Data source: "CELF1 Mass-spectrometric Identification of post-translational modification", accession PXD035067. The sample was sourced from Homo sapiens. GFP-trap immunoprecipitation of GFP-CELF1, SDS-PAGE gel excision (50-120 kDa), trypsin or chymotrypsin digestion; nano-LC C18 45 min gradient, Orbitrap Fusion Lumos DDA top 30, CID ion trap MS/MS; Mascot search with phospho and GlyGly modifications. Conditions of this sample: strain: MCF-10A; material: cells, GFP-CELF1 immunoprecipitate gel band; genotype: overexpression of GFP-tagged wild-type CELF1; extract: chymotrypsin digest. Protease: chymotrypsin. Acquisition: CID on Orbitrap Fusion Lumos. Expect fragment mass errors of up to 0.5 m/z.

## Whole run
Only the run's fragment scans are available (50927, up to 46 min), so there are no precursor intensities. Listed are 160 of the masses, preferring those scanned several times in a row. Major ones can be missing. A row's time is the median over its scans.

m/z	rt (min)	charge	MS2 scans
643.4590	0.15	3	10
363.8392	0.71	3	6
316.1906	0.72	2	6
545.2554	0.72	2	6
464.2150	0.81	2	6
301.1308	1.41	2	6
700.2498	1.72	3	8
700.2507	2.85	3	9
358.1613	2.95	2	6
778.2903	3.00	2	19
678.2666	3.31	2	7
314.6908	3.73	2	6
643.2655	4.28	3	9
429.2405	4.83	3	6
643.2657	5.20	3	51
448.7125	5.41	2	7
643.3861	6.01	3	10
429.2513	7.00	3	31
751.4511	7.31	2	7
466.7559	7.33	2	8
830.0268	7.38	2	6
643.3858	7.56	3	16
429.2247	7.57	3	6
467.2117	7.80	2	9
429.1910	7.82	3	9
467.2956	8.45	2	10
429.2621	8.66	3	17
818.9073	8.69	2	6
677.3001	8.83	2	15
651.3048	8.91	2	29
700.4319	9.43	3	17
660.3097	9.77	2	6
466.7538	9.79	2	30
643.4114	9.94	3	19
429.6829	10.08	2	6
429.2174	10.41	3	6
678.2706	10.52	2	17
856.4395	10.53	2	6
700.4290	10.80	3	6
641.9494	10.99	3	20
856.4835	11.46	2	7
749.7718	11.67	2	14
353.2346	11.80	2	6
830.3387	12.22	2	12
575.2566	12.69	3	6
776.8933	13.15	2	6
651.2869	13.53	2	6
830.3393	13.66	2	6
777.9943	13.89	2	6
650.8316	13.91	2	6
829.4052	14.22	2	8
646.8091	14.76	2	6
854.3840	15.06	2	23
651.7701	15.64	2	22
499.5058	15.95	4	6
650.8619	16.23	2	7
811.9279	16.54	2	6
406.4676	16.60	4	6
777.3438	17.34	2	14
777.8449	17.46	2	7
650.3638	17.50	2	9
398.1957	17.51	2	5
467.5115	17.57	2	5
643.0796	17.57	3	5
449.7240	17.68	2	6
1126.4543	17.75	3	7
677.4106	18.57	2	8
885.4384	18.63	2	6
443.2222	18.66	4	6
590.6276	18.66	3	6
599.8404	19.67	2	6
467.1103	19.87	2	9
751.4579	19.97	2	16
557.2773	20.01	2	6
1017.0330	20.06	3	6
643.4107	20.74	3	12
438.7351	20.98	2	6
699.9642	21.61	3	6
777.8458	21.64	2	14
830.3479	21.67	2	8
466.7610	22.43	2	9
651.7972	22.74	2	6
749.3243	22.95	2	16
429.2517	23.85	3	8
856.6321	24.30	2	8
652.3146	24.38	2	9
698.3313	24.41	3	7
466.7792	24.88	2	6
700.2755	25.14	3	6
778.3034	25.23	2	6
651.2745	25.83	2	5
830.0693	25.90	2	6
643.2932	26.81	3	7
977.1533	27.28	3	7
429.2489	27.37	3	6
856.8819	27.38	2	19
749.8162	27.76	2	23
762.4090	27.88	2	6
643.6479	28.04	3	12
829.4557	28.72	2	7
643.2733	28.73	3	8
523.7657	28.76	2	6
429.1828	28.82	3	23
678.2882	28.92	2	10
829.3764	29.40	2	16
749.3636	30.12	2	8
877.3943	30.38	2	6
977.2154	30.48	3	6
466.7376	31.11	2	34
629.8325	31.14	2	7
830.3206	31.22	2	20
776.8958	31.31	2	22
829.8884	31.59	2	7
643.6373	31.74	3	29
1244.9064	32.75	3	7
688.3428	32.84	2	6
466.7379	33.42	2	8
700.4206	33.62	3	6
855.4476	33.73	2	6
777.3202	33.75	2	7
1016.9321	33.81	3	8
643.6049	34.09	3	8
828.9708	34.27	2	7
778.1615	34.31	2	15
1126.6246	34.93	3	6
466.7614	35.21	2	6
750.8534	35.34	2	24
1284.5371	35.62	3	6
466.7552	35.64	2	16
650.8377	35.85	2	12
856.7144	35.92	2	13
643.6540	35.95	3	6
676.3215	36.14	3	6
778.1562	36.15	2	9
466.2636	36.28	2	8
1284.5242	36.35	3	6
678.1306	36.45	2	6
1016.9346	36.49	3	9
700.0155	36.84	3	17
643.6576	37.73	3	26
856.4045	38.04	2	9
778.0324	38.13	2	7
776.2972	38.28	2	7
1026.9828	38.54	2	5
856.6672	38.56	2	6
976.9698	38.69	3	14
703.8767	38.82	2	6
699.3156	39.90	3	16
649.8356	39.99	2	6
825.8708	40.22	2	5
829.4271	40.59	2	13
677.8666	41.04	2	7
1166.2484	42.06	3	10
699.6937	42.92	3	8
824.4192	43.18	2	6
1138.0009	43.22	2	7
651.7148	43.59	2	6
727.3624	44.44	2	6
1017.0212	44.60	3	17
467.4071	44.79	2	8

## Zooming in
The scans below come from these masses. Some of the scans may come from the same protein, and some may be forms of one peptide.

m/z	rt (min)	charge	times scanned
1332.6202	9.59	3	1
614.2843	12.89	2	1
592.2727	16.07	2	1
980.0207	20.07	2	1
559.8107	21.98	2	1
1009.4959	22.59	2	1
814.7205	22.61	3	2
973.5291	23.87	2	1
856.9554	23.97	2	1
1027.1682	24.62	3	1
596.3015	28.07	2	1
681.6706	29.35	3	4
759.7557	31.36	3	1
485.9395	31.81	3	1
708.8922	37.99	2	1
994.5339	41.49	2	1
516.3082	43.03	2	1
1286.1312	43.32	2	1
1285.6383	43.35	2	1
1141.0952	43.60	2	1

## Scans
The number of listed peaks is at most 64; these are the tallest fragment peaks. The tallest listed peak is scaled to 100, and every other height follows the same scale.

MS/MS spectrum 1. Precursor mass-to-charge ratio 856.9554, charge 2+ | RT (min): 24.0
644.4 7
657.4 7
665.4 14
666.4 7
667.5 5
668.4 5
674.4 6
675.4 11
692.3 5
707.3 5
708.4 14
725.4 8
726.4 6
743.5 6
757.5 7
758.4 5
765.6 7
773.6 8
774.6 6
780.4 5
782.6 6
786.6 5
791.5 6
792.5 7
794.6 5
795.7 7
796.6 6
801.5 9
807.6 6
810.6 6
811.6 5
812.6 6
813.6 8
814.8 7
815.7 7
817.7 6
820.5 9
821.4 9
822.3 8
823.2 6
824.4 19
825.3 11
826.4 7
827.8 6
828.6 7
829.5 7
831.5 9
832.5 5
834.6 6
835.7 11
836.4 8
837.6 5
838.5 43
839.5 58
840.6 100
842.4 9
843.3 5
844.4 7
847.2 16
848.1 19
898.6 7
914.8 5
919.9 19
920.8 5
Fragment ions: none
Matches: not identified

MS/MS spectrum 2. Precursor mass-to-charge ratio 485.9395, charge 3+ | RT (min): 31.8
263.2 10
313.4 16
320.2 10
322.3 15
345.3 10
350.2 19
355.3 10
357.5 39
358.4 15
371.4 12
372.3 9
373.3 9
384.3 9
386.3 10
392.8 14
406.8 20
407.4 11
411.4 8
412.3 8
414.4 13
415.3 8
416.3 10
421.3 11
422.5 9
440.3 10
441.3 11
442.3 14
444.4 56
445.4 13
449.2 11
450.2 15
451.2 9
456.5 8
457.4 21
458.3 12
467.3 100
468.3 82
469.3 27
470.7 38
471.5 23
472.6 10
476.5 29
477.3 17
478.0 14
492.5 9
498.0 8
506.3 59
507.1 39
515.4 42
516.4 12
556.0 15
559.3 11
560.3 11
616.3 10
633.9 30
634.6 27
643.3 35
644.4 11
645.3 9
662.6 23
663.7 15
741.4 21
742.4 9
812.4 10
Fragment ions: 345.3 = y3, 444.4 = y4, 515.4 = y5, 643.3 = y6, 357.5 = y7^2, 442.3 = b4, 741.4 = b7, 371.4 = b7^2, 812.4 = b8, 406.8 = b8^2, 470.7 = b9^2, 506.3 = b10^2, 556.0 = b11^2, 662.6 = b13^2, 414.4 = y8^2 or a4, 633.9 = b12^2 or y12-H2O^2, 445.4 = y4 isotope, 516.4 = y5 isotope, 644.4 = y6 isotope, 742.4 = b7 isotope
Matches:
1. GIDRDAIAQAVRGL isolated at M+1, very high
From: Transketolase (TKT, P29401)

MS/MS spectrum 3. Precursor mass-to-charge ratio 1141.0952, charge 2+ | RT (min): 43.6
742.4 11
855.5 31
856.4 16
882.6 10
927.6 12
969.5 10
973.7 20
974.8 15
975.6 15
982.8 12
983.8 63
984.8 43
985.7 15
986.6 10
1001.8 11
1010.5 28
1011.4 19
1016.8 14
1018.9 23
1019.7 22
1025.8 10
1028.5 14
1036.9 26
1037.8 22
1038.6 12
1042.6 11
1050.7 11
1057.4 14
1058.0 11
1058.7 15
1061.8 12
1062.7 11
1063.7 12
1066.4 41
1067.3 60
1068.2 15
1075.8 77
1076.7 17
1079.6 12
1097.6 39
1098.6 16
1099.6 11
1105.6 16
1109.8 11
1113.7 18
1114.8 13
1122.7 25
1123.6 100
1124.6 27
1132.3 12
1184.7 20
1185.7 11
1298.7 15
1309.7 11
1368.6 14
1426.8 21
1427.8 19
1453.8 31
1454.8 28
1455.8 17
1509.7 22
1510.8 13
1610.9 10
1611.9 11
Fragment ions: 1184.7 = y11, 1298.7 = y12, 1426.8 = y13, 742.4 = b7, 855.5 = b8, 1097.6 = b10, 1309.7 = b12, 1509.7 = b14, 983.8 = b18^2, 1075.8 = b20^2, 1079.6 = b10-H2O, 1610.9 = b15 or y15, 1132.3 = p-H2O^2, 856.4 = b8 isotope, 1098.6 = b10 isotope, 1185.7 = y11 isotope, 1427.8 = y13 isotope, 1510.8 = b14 isotope
Matches:
1. SPEDLEAIKNPDSITNQIALL, very high
From: Structural maintenance of chromosomes protein 4 (SMC4, Q9NTJ3)

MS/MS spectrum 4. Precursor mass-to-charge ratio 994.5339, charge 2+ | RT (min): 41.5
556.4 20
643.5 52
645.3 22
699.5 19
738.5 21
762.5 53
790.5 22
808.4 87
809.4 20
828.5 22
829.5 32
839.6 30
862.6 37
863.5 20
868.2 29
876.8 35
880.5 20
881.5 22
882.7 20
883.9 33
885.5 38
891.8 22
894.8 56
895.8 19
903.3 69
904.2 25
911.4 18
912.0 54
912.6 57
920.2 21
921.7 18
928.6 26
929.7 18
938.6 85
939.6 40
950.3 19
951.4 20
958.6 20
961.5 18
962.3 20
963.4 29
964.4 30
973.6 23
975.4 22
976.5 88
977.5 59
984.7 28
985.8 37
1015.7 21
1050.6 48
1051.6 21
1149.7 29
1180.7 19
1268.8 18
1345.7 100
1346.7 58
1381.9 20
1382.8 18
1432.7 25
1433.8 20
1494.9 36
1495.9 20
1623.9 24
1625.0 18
Fragment ions: 963.4 = y8, 1050.6 = y9, 1149.7 = y10, 1345.7 = y12, 1432.7 = y13, 894.8 = y16^2, 556.4 = b5, 643.5 = b6, 839.6 = b8, 938.6 = b9, 1268.8 = b12, 1381.9 = b13, 1494.9 = b14, 1623.9 = b15, 912.0 = b17^2, 985.8 = p-H2O^2, 939.6 = b9 isotope, 1051.6 = y9 isotope, 1346.7 = y12 isotope, 1382.8 = b13 isotope, 1433.8 = y13 isotope, 1495.9 = b14 isotope, 1625.0 = b15 isotope
Matches:
1. TVKNLSPVVSNELLEQAF, very high
From: Paraspeckle component 1 (PSPC1, Q8WXF1)

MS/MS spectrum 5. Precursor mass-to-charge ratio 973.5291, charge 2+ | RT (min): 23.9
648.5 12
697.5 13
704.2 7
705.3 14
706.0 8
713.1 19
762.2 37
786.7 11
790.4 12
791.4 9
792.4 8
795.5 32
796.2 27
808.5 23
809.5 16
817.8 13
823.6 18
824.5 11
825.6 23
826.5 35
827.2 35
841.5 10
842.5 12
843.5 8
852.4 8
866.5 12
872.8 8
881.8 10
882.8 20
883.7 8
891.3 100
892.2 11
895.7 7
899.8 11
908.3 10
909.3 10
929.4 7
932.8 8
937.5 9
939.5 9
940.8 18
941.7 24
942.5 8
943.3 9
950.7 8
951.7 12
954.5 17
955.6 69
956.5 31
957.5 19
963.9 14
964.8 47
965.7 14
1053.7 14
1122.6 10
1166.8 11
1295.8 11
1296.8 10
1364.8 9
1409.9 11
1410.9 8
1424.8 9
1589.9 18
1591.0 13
Fragment ions: 1122.6 = y9, 1364.8 = y11, 1589.9 = y13, 795.5 = y13^2, 895.7 = y15^2, 1053.7 = b10, 1409.9 = b13, 762.2 = b14^2, 826.5 = b15^2, 891.3 = b16^2, 964.8 = p-H2O^2, 1410.9 = b13 isotope, 1591.0 = y13 isotope
Matches:
1. VGSIPKNKTKENILEEF, very high
From: Heterogeneous nuclear ribonucleoprotein R (HNRNPR, O43390)

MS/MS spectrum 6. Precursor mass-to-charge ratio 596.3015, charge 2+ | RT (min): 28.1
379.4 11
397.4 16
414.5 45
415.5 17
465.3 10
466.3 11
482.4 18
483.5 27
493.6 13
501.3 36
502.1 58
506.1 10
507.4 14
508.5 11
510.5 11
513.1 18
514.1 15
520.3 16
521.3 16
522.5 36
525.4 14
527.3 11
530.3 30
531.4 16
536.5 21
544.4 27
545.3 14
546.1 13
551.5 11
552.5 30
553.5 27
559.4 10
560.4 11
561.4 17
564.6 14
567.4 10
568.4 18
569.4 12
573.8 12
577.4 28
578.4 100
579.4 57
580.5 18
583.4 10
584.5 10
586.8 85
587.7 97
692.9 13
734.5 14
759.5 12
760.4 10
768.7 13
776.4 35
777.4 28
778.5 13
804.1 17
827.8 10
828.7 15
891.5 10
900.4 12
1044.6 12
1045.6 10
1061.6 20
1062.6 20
Fragment ions: none
Matches: no reliable match

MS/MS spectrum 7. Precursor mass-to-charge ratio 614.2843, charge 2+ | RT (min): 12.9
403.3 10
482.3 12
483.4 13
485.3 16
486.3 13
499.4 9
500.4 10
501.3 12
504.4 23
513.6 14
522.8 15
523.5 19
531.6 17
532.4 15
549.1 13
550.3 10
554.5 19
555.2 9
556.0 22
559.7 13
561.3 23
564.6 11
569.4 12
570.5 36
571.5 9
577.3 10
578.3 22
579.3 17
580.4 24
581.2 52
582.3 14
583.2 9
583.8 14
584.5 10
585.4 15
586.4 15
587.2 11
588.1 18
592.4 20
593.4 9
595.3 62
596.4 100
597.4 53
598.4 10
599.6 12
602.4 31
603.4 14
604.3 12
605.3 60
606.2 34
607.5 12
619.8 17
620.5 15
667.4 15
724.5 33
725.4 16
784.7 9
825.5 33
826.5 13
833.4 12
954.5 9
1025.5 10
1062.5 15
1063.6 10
Fragment ions: 580.4 = y6, 667.4 = y7, 724.5 = y8, 825.5 = y9, 954.5 = y10, 1025.5 = y11, 513.6 = y11^2, 403.3 = b4, 561.3 = b6, 833.4 = b9, 1062.5 = b12, 504.4 = b5 or y11-H2O^2, 605.3 = p-H2O^2, 725.4 = y8 isotope, 826.5 = y9 isotope, 1063.6 = b12 isotope
Matches:
1. MAAETGSGKTGAF, very high
From: ATP-dependent RNA helicase DDX1 (DDX1, Q92499)

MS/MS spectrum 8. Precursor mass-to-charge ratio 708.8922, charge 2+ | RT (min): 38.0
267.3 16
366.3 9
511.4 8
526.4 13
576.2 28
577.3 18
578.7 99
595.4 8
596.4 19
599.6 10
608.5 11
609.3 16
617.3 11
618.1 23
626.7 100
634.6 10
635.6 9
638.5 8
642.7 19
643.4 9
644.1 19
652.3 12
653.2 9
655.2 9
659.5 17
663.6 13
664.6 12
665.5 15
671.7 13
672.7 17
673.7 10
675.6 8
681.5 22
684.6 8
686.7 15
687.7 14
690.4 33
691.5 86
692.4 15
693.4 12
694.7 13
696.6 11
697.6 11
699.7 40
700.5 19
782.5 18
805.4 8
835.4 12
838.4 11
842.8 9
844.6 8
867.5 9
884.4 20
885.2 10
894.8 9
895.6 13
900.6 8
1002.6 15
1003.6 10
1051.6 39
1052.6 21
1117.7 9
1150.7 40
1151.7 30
Fragment ions: 267.3 = y2, 366.3 = y3, 1002.6 = y9, 1117.7 = y10, 665.5 = y12^2, 782.5 = b7, 895.6 = b8, 1051.6 = b10, 1150.7 = b11, 626.7 = b12^2, 609.3 = b6-NH3, 699.7 = p-H2O^2, 1003.6 = y9 isotope, 1052.6 = b10 isotope, 1151.7 = b11 isotope
Matches:
1. SIVDPNRLGVVTF, very high
From: Alpha-actinin-1 (ACTN1, P12814)

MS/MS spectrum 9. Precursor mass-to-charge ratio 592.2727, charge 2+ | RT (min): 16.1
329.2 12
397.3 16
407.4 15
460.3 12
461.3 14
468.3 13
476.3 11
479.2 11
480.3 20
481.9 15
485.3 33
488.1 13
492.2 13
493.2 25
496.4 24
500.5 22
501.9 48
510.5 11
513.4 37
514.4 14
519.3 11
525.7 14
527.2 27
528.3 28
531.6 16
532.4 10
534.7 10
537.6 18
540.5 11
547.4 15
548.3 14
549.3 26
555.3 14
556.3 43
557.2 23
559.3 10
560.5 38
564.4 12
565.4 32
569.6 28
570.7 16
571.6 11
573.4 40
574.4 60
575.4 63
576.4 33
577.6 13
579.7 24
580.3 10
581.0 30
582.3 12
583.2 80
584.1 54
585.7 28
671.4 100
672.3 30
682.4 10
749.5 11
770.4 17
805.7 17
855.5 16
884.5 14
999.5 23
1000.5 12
Fragment ions: 329.2 = y2, 485.3 = y3, 556.3 = y4, 671.4 = y5, 770.4 = y6, 884.5 = y7, 999.5 = y8, 500.5 = y8^2, 513.4 = b5, 855.5 = b8, 501.9 = b9^2, 468.3 = y3-NH3, 397.3 = b4-NH3, 682.4 = b7-NH3, 583.2 = p-H2O^2, 514.4 = b5 isotope, 672.3 = y5 isotope, 1000.5 = y8 isotope
Matches:
1. ALDNVDARM(ox)Y, very high
From: Ubiquitin-like modifier-activating enzyme 1 (UBA1, P22314)

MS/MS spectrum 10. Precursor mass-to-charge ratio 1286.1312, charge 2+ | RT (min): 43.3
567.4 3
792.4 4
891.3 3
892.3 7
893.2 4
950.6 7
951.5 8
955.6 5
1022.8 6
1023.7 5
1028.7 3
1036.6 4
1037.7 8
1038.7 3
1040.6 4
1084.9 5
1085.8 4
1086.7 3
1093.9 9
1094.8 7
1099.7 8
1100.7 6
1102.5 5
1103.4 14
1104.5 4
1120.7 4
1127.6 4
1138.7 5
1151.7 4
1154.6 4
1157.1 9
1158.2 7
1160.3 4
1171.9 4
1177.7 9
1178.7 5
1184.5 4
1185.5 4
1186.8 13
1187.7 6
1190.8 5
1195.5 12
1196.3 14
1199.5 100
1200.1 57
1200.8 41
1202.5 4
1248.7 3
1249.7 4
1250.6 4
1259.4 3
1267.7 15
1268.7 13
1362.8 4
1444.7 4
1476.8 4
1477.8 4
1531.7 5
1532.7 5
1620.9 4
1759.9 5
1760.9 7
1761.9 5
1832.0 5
Fragment ions: 950.6 = y8, 1249.7 = y11, 1362.8 = y12, 1760.9 = y16, 1832.0 = y17, 1199.5 = y22^2, 1620.9 = b16, 1103.4 = b21^2, 1195.5 = b23^2, 792.4 = b8-H2O, 1759.9 = b17-NH3, 1250.6 = y11 isotope, 1761.9 = y16 isotope
Matches:
1. ATPPQEDAPSVDIAN(deam)IRMPSLPSY isolated at M+1, moderate
From: Transketolase (TKT, P29401), if the peptide is right

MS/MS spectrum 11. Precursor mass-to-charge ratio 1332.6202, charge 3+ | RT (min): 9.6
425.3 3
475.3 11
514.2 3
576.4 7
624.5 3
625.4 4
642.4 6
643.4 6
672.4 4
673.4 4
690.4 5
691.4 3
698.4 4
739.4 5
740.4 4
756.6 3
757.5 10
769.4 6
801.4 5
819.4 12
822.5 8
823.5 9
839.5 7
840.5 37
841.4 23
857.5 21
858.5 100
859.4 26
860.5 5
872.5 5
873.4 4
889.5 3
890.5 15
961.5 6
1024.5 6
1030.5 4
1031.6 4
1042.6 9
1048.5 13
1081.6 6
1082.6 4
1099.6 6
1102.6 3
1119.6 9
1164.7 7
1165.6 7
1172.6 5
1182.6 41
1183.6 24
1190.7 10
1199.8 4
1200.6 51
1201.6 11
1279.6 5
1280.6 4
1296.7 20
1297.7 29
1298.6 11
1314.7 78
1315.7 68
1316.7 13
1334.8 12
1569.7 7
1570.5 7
Fragment ions: 822.5 = y7, 1190.7 = y32^3, 1182.6 = b13, 673.4 = b8-H2O, 1164.7 = b13-H2O, 757.5 = b16-H2O^2, 1119.6 = b22-H2O^2, 1297.7 = y11 or b14, 1183.6 = b13 isotope
Matches:
1. AGEPAPPAPAPPEDHPDEEM(ox)GFTIDIKSFLKPGEKTY isolated at M+1, low
From: Paraspeckle component 1 (PSPC1, Q8WXF1), if the peptide is right

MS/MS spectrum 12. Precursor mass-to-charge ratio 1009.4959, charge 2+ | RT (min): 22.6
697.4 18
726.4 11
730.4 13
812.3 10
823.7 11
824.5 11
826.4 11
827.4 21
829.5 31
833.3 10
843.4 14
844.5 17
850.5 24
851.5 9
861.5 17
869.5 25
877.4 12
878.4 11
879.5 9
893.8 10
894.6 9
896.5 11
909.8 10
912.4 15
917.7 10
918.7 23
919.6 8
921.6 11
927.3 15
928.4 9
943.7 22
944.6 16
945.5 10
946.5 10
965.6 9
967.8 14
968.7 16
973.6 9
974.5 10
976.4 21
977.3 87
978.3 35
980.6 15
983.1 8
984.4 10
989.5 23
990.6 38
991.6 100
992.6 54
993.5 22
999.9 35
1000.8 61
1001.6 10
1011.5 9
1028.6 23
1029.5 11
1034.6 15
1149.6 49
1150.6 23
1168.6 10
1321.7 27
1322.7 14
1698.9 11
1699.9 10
Fragment ions: 697.4 = y6, 812.3 = y7, 869.5 = y8, 984.4 = y9, 1168.6 = y11, 850.5 = b8, 921.6 = b9, 1034.6 = b10, 1149.6 = b11, 1321.7 = b13, 1000.8 = p-H2O^2, 851.5 = b8 isotope, 1322.7 = b13 isotope
Matches:
1. GHASDRIIALDGDTKNSTF, very high
From: Transketolase (TKT, P29401)

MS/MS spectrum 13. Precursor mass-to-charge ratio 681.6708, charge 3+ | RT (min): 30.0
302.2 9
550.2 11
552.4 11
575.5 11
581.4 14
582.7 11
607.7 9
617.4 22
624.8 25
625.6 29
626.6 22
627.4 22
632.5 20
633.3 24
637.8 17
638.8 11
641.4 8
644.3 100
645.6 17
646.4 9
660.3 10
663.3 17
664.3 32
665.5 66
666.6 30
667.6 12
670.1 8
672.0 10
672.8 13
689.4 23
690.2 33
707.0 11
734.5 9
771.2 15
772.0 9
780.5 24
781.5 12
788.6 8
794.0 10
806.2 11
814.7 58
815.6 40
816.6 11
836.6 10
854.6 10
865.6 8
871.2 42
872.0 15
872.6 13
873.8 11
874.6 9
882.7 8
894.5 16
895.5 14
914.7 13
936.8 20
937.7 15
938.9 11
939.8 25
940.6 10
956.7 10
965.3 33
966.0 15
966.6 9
Fragment ions: none
Matches: unassigned

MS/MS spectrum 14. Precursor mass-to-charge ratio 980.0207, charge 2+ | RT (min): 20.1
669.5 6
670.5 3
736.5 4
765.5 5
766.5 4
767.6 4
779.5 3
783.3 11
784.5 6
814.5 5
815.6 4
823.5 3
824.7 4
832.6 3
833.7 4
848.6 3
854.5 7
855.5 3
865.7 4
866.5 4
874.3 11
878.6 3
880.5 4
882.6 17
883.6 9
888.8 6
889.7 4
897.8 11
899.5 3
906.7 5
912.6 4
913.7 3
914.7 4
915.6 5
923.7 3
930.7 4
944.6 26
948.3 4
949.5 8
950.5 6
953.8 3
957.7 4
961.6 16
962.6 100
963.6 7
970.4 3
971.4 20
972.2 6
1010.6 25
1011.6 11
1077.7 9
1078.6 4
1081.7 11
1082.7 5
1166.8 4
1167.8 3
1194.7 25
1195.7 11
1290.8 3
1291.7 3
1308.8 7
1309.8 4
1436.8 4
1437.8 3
Fragment ions: 878.6 = y8, 949.5 = y9, 1077.7 = y10, 874.3 = y17^2, 669.5 = b7, 783.3 = b8, 882.6 = b9, 1010.6 = b10, 1081.7 = b11, 1194.7 = b12, 1308.8 = b13, 1436.8 = b14, 897.8 = b18^2, 854.5 = a9, 1166.8 = a12, 971.4 = p-H2O^2, 670.5 = b7 isotope, 784.5 = b8 isotope, 883.6 = b9 isotope, 950.5 = y9 isotope, 1011.6 = b10 isotope, 1078.6 = y10 isotope, 1082.7 = b11 isotope, 1195.7 = b12 isotope, 1309.8 = b13 isotope, 1437.8 = b14 isotope
Matches:
1. VIGRGGENVKAINQQTGAF, very high
From: Far upstream element-binding protein 2 (KHSRP, Q92945)

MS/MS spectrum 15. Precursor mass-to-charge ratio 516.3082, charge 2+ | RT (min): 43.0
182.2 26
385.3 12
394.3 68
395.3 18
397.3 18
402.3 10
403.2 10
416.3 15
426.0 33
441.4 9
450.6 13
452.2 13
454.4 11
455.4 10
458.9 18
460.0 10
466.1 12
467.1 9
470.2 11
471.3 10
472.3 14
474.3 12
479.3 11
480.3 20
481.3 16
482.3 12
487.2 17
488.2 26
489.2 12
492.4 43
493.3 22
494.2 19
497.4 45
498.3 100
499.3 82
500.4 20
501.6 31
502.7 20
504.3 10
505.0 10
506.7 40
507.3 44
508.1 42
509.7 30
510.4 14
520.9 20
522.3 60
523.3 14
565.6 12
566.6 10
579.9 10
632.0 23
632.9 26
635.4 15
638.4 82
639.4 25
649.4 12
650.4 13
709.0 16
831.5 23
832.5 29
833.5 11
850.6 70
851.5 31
Fragment ions: 182.2 = y1, 394.3 = y3, 522.3 = y4, 635.4 = y5, 831.5 = y7, 397.3 = b4, 510.4 = b5, 638.4 = b6, 850.6 = b8, 492.4 = b5-H2O, 832.5 = b8-H2O, 507.3 = p-H2O^2, 395.3 = y3 isotope, 523.3 = y4 isotope, 639.4 = b6 isotope, 851.5 = b8 isotope
Matches:
1. SIPVIQIVY, very high
From: ATP-dependent RNA helicase DDX1 (DDX1, Q92499)

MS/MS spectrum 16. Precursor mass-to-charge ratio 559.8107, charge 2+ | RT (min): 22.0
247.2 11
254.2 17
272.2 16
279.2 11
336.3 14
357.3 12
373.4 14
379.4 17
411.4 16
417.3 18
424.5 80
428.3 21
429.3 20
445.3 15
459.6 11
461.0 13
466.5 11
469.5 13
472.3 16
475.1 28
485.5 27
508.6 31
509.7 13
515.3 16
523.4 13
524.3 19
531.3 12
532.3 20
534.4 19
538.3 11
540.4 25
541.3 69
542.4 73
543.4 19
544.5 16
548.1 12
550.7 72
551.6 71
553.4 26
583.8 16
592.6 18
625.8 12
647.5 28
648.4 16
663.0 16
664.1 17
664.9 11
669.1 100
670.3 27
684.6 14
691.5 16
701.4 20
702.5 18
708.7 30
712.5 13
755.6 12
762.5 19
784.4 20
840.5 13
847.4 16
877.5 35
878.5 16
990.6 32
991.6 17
Fragment ions: 279.2 = y2, 534.4 = y4, 647.5 = y5, 762.5 = y6, 877.5 = y7, 990.6 = y8, 357.3 = b3, 472.3 = b4, 840.5 = b7, 417.3 = y3-H2O, 550.7 = p-H2O^2, 878.5 = y7 isotope, 991.6 = y8 isotope
Matches:
1. KLDDLVRPY, very high
From: Splicing factor 3B subunit 1 (SF3B1, O75533)

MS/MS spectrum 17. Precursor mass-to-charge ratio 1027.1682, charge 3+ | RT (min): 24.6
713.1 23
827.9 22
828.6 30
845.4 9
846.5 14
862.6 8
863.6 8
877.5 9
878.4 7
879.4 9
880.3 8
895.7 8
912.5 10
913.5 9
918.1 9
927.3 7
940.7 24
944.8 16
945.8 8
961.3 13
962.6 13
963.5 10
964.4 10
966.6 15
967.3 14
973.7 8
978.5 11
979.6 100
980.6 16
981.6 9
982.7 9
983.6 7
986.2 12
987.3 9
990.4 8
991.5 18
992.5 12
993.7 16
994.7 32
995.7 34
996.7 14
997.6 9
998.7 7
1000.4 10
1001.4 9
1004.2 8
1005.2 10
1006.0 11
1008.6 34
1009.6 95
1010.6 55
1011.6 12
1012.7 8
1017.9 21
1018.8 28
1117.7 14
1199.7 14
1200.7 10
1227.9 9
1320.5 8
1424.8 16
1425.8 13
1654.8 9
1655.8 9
Fragment ions: 1654.8 = y13, 827.9 = y13^2, 940.7 = y16^2, 846.5 = b7, 1199.7 = b10, 1424.8 = b13, 713.1 = b13^2, 995.7 = b18^2, 1320.5 = b23^2, 1200.7 = b10 isotope, 1425.8 = b13 isotope, 1655.8 = y13 isotope
Matches:
1. YKKIGQQPQQPGAPPQQDYTKAWEEY isolated at M+1, high
From: Far upstream element-binding protein 2 (KHSRP, Q92945)

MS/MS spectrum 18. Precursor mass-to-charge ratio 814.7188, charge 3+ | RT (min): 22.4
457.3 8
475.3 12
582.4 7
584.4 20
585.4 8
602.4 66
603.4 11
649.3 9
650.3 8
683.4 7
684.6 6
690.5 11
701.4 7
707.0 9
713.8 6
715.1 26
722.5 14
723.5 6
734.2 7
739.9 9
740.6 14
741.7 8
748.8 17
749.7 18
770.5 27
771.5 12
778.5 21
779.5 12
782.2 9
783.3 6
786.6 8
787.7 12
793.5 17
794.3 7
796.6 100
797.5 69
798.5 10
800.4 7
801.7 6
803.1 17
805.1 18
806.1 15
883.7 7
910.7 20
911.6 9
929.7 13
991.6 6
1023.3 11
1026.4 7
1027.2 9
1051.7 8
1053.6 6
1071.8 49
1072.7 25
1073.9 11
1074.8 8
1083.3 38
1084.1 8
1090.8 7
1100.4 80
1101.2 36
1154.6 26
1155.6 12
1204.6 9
Fragment ions: 584.4 = y5, 910.7 = y17^2, 1023.3 = y20^2, 1071.8 = y21^2, 1100.4 = y22^2, 929.7 = b19^2, 1026.4 = b21^2, 1090.8 = b22^2, 701.4 = b8-H2O, 585.4 = y5 isotope
Matches:
1. NQGPPGAPPHAGGPPPHQYPPQGW isolated at M+1, low
From: Far upstream element-binding protein 2 (KHSRP, Q92945), if the peptide is right

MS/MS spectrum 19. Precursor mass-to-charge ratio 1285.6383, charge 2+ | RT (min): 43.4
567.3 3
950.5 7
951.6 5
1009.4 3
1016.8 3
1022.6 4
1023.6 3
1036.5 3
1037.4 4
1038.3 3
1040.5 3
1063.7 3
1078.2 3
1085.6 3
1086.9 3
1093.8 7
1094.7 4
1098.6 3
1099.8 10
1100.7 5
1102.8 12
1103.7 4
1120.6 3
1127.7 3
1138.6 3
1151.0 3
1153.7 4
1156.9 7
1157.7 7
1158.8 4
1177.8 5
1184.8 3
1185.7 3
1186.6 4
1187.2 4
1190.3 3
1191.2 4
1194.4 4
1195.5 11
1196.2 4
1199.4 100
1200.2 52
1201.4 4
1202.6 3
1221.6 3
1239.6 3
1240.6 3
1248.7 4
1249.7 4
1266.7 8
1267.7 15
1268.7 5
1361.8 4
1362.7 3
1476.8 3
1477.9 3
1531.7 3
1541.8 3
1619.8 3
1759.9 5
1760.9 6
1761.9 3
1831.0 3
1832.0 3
Fragment ions: 950.5 = y8, 1063.7 = y9, 1177.8 = y10, 1248.7 = y11, 1361.8 = y12, 1476.8 = y13, 1759.9 = y16, 1831.0 = y17, 1199.4 = y22^2, 1249.7 = y23^2, 1619.8 = b16, 951.6 = y8 isotope, 1362.7 = y12 isotope, 1477.9 = y13 isotope, 1760.9 = y16 isotope, 1832.0 = y17 isotope
Matches:
1. ATPPQEDAPSVDIANIRMPSLPSY isolated at M+1, high
From: Transketolase (TKT, P29401)

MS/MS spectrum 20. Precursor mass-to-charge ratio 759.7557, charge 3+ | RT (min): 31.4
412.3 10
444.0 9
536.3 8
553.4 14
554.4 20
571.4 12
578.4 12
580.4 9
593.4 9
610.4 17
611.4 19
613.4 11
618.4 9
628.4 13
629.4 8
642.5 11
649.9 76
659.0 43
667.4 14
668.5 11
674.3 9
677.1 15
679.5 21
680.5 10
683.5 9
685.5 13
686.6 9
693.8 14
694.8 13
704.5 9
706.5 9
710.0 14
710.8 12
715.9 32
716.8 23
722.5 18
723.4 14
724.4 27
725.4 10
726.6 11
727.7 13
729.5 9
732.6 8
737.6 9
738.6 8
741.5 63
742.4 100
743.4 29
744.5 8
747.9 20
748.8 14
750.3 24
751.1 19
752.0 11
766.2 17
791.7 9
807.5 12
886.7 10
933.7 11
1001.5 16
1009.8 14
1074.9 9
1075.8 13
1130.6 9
Fragment ions: 642.5 = y5, 886.7 = y7, 1001.5 = y8, 933.7 = y16^2, 412.3 = b4, 580.4 = b6, 679.5 = b7, 807.5 = b8, 1009.8 = b18^2, 680.5 = b7 isotope
Matches:
1. ARALPAVQQNNLDEDLIRKL, high
From: Ubiquitin-like modifier-activating enzyme 1 (UBA1, P22314)

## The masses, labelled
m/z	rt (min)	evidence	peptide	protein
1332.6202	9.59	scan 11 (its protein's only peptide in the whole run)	AGEPAPPAPAPPEDHPDEEM(ox)GFTIDIKSFLKPGEKTY isolated at M+1 (uncertain)	PSPC1, if the peptide is right (rests on one peptide)
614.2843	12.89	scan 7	MAAETGSGKTGAF	DDX1
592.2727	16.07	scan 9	ALDNVDARM(ox)Y	UBA1
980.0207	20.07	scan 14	VIGRGGENVKAINQQTGAF	KHSRP
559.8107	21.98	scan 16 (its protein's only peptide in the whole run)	KLDDLVRPY	SF3B1 (rests on one peptide)
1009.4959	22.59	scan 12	GHASDRIIALDGDTKNSTF	TKT
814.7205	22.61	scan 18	NQGPPGAPPHAGGPPPHQYPPQGW isolated at M+1 (uncertain)	KHSRP, if the peptide is right
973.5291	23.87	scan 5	VGSIPKNKTKENILEEF	HNRNPR
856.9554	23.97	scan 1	not assigned	-
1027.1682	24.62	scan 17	YKKIGQQPQQPGAPPQQDYTKAWEEY isolated at M+1	KHSRP
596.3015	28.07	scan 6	not assigned	-
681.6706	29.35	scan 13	not assigned	-
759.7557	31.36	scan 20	ARALPAVQQNNLDEDLIRKL	UBA1
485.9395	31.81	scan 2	GIDRDAIAQAVRGL isolated at M+1	TKT
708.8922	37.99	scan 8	SIVDPNRLGVVTF	ACTN1
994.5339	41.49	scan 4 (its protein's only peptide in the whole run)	TVKNLSPVVSNELLEQAF	PSPC1 (rests on one peptide)
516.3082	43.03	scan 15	SIPVIQIVY	DDX1
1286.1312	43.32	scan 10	ATPPQEDAPSVDIAN(deam)IRMPSLPSY isolated at M+1 (uncertain)	TKT, if the peptide is right
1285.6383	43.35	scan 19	ATPPQEDAPSVDIANIRMPSLPSY isolated at M+1	TKT
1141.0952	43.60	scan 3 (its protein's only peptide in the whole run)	SPEDLEAIKNPDSITNQIALL	SMC4 (rests on one peptide)

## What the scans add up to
- Scans 2, 12 and 19: 3 peptides of Transketolase (TKT, P29401). These scans cover residues 286-309, 329-347 and 606-619 of its 623 residues. Scan 10 may belong here too.
- Scans 7 and 15: 2 peptides of ATP-dependent RNA helicase DDX1 (DDX1, Q92499). These scans cover residues 44-65 of its 740 residues.
- Scans 9 and 20: 2 peptides of Ubiquitin-like modifier-activating enzyme 1 (UBA1, P22314). These scans cover residues 367-386 and 574-583 of its 1058 residues.
- Scans 14 and 17: 2 peptides of Far upstream element-binding protein 2 (KHSRP, Q92945). These scans cover residues 439-457 and 626-651 of its 711 residues. Scan 18 may belong here too.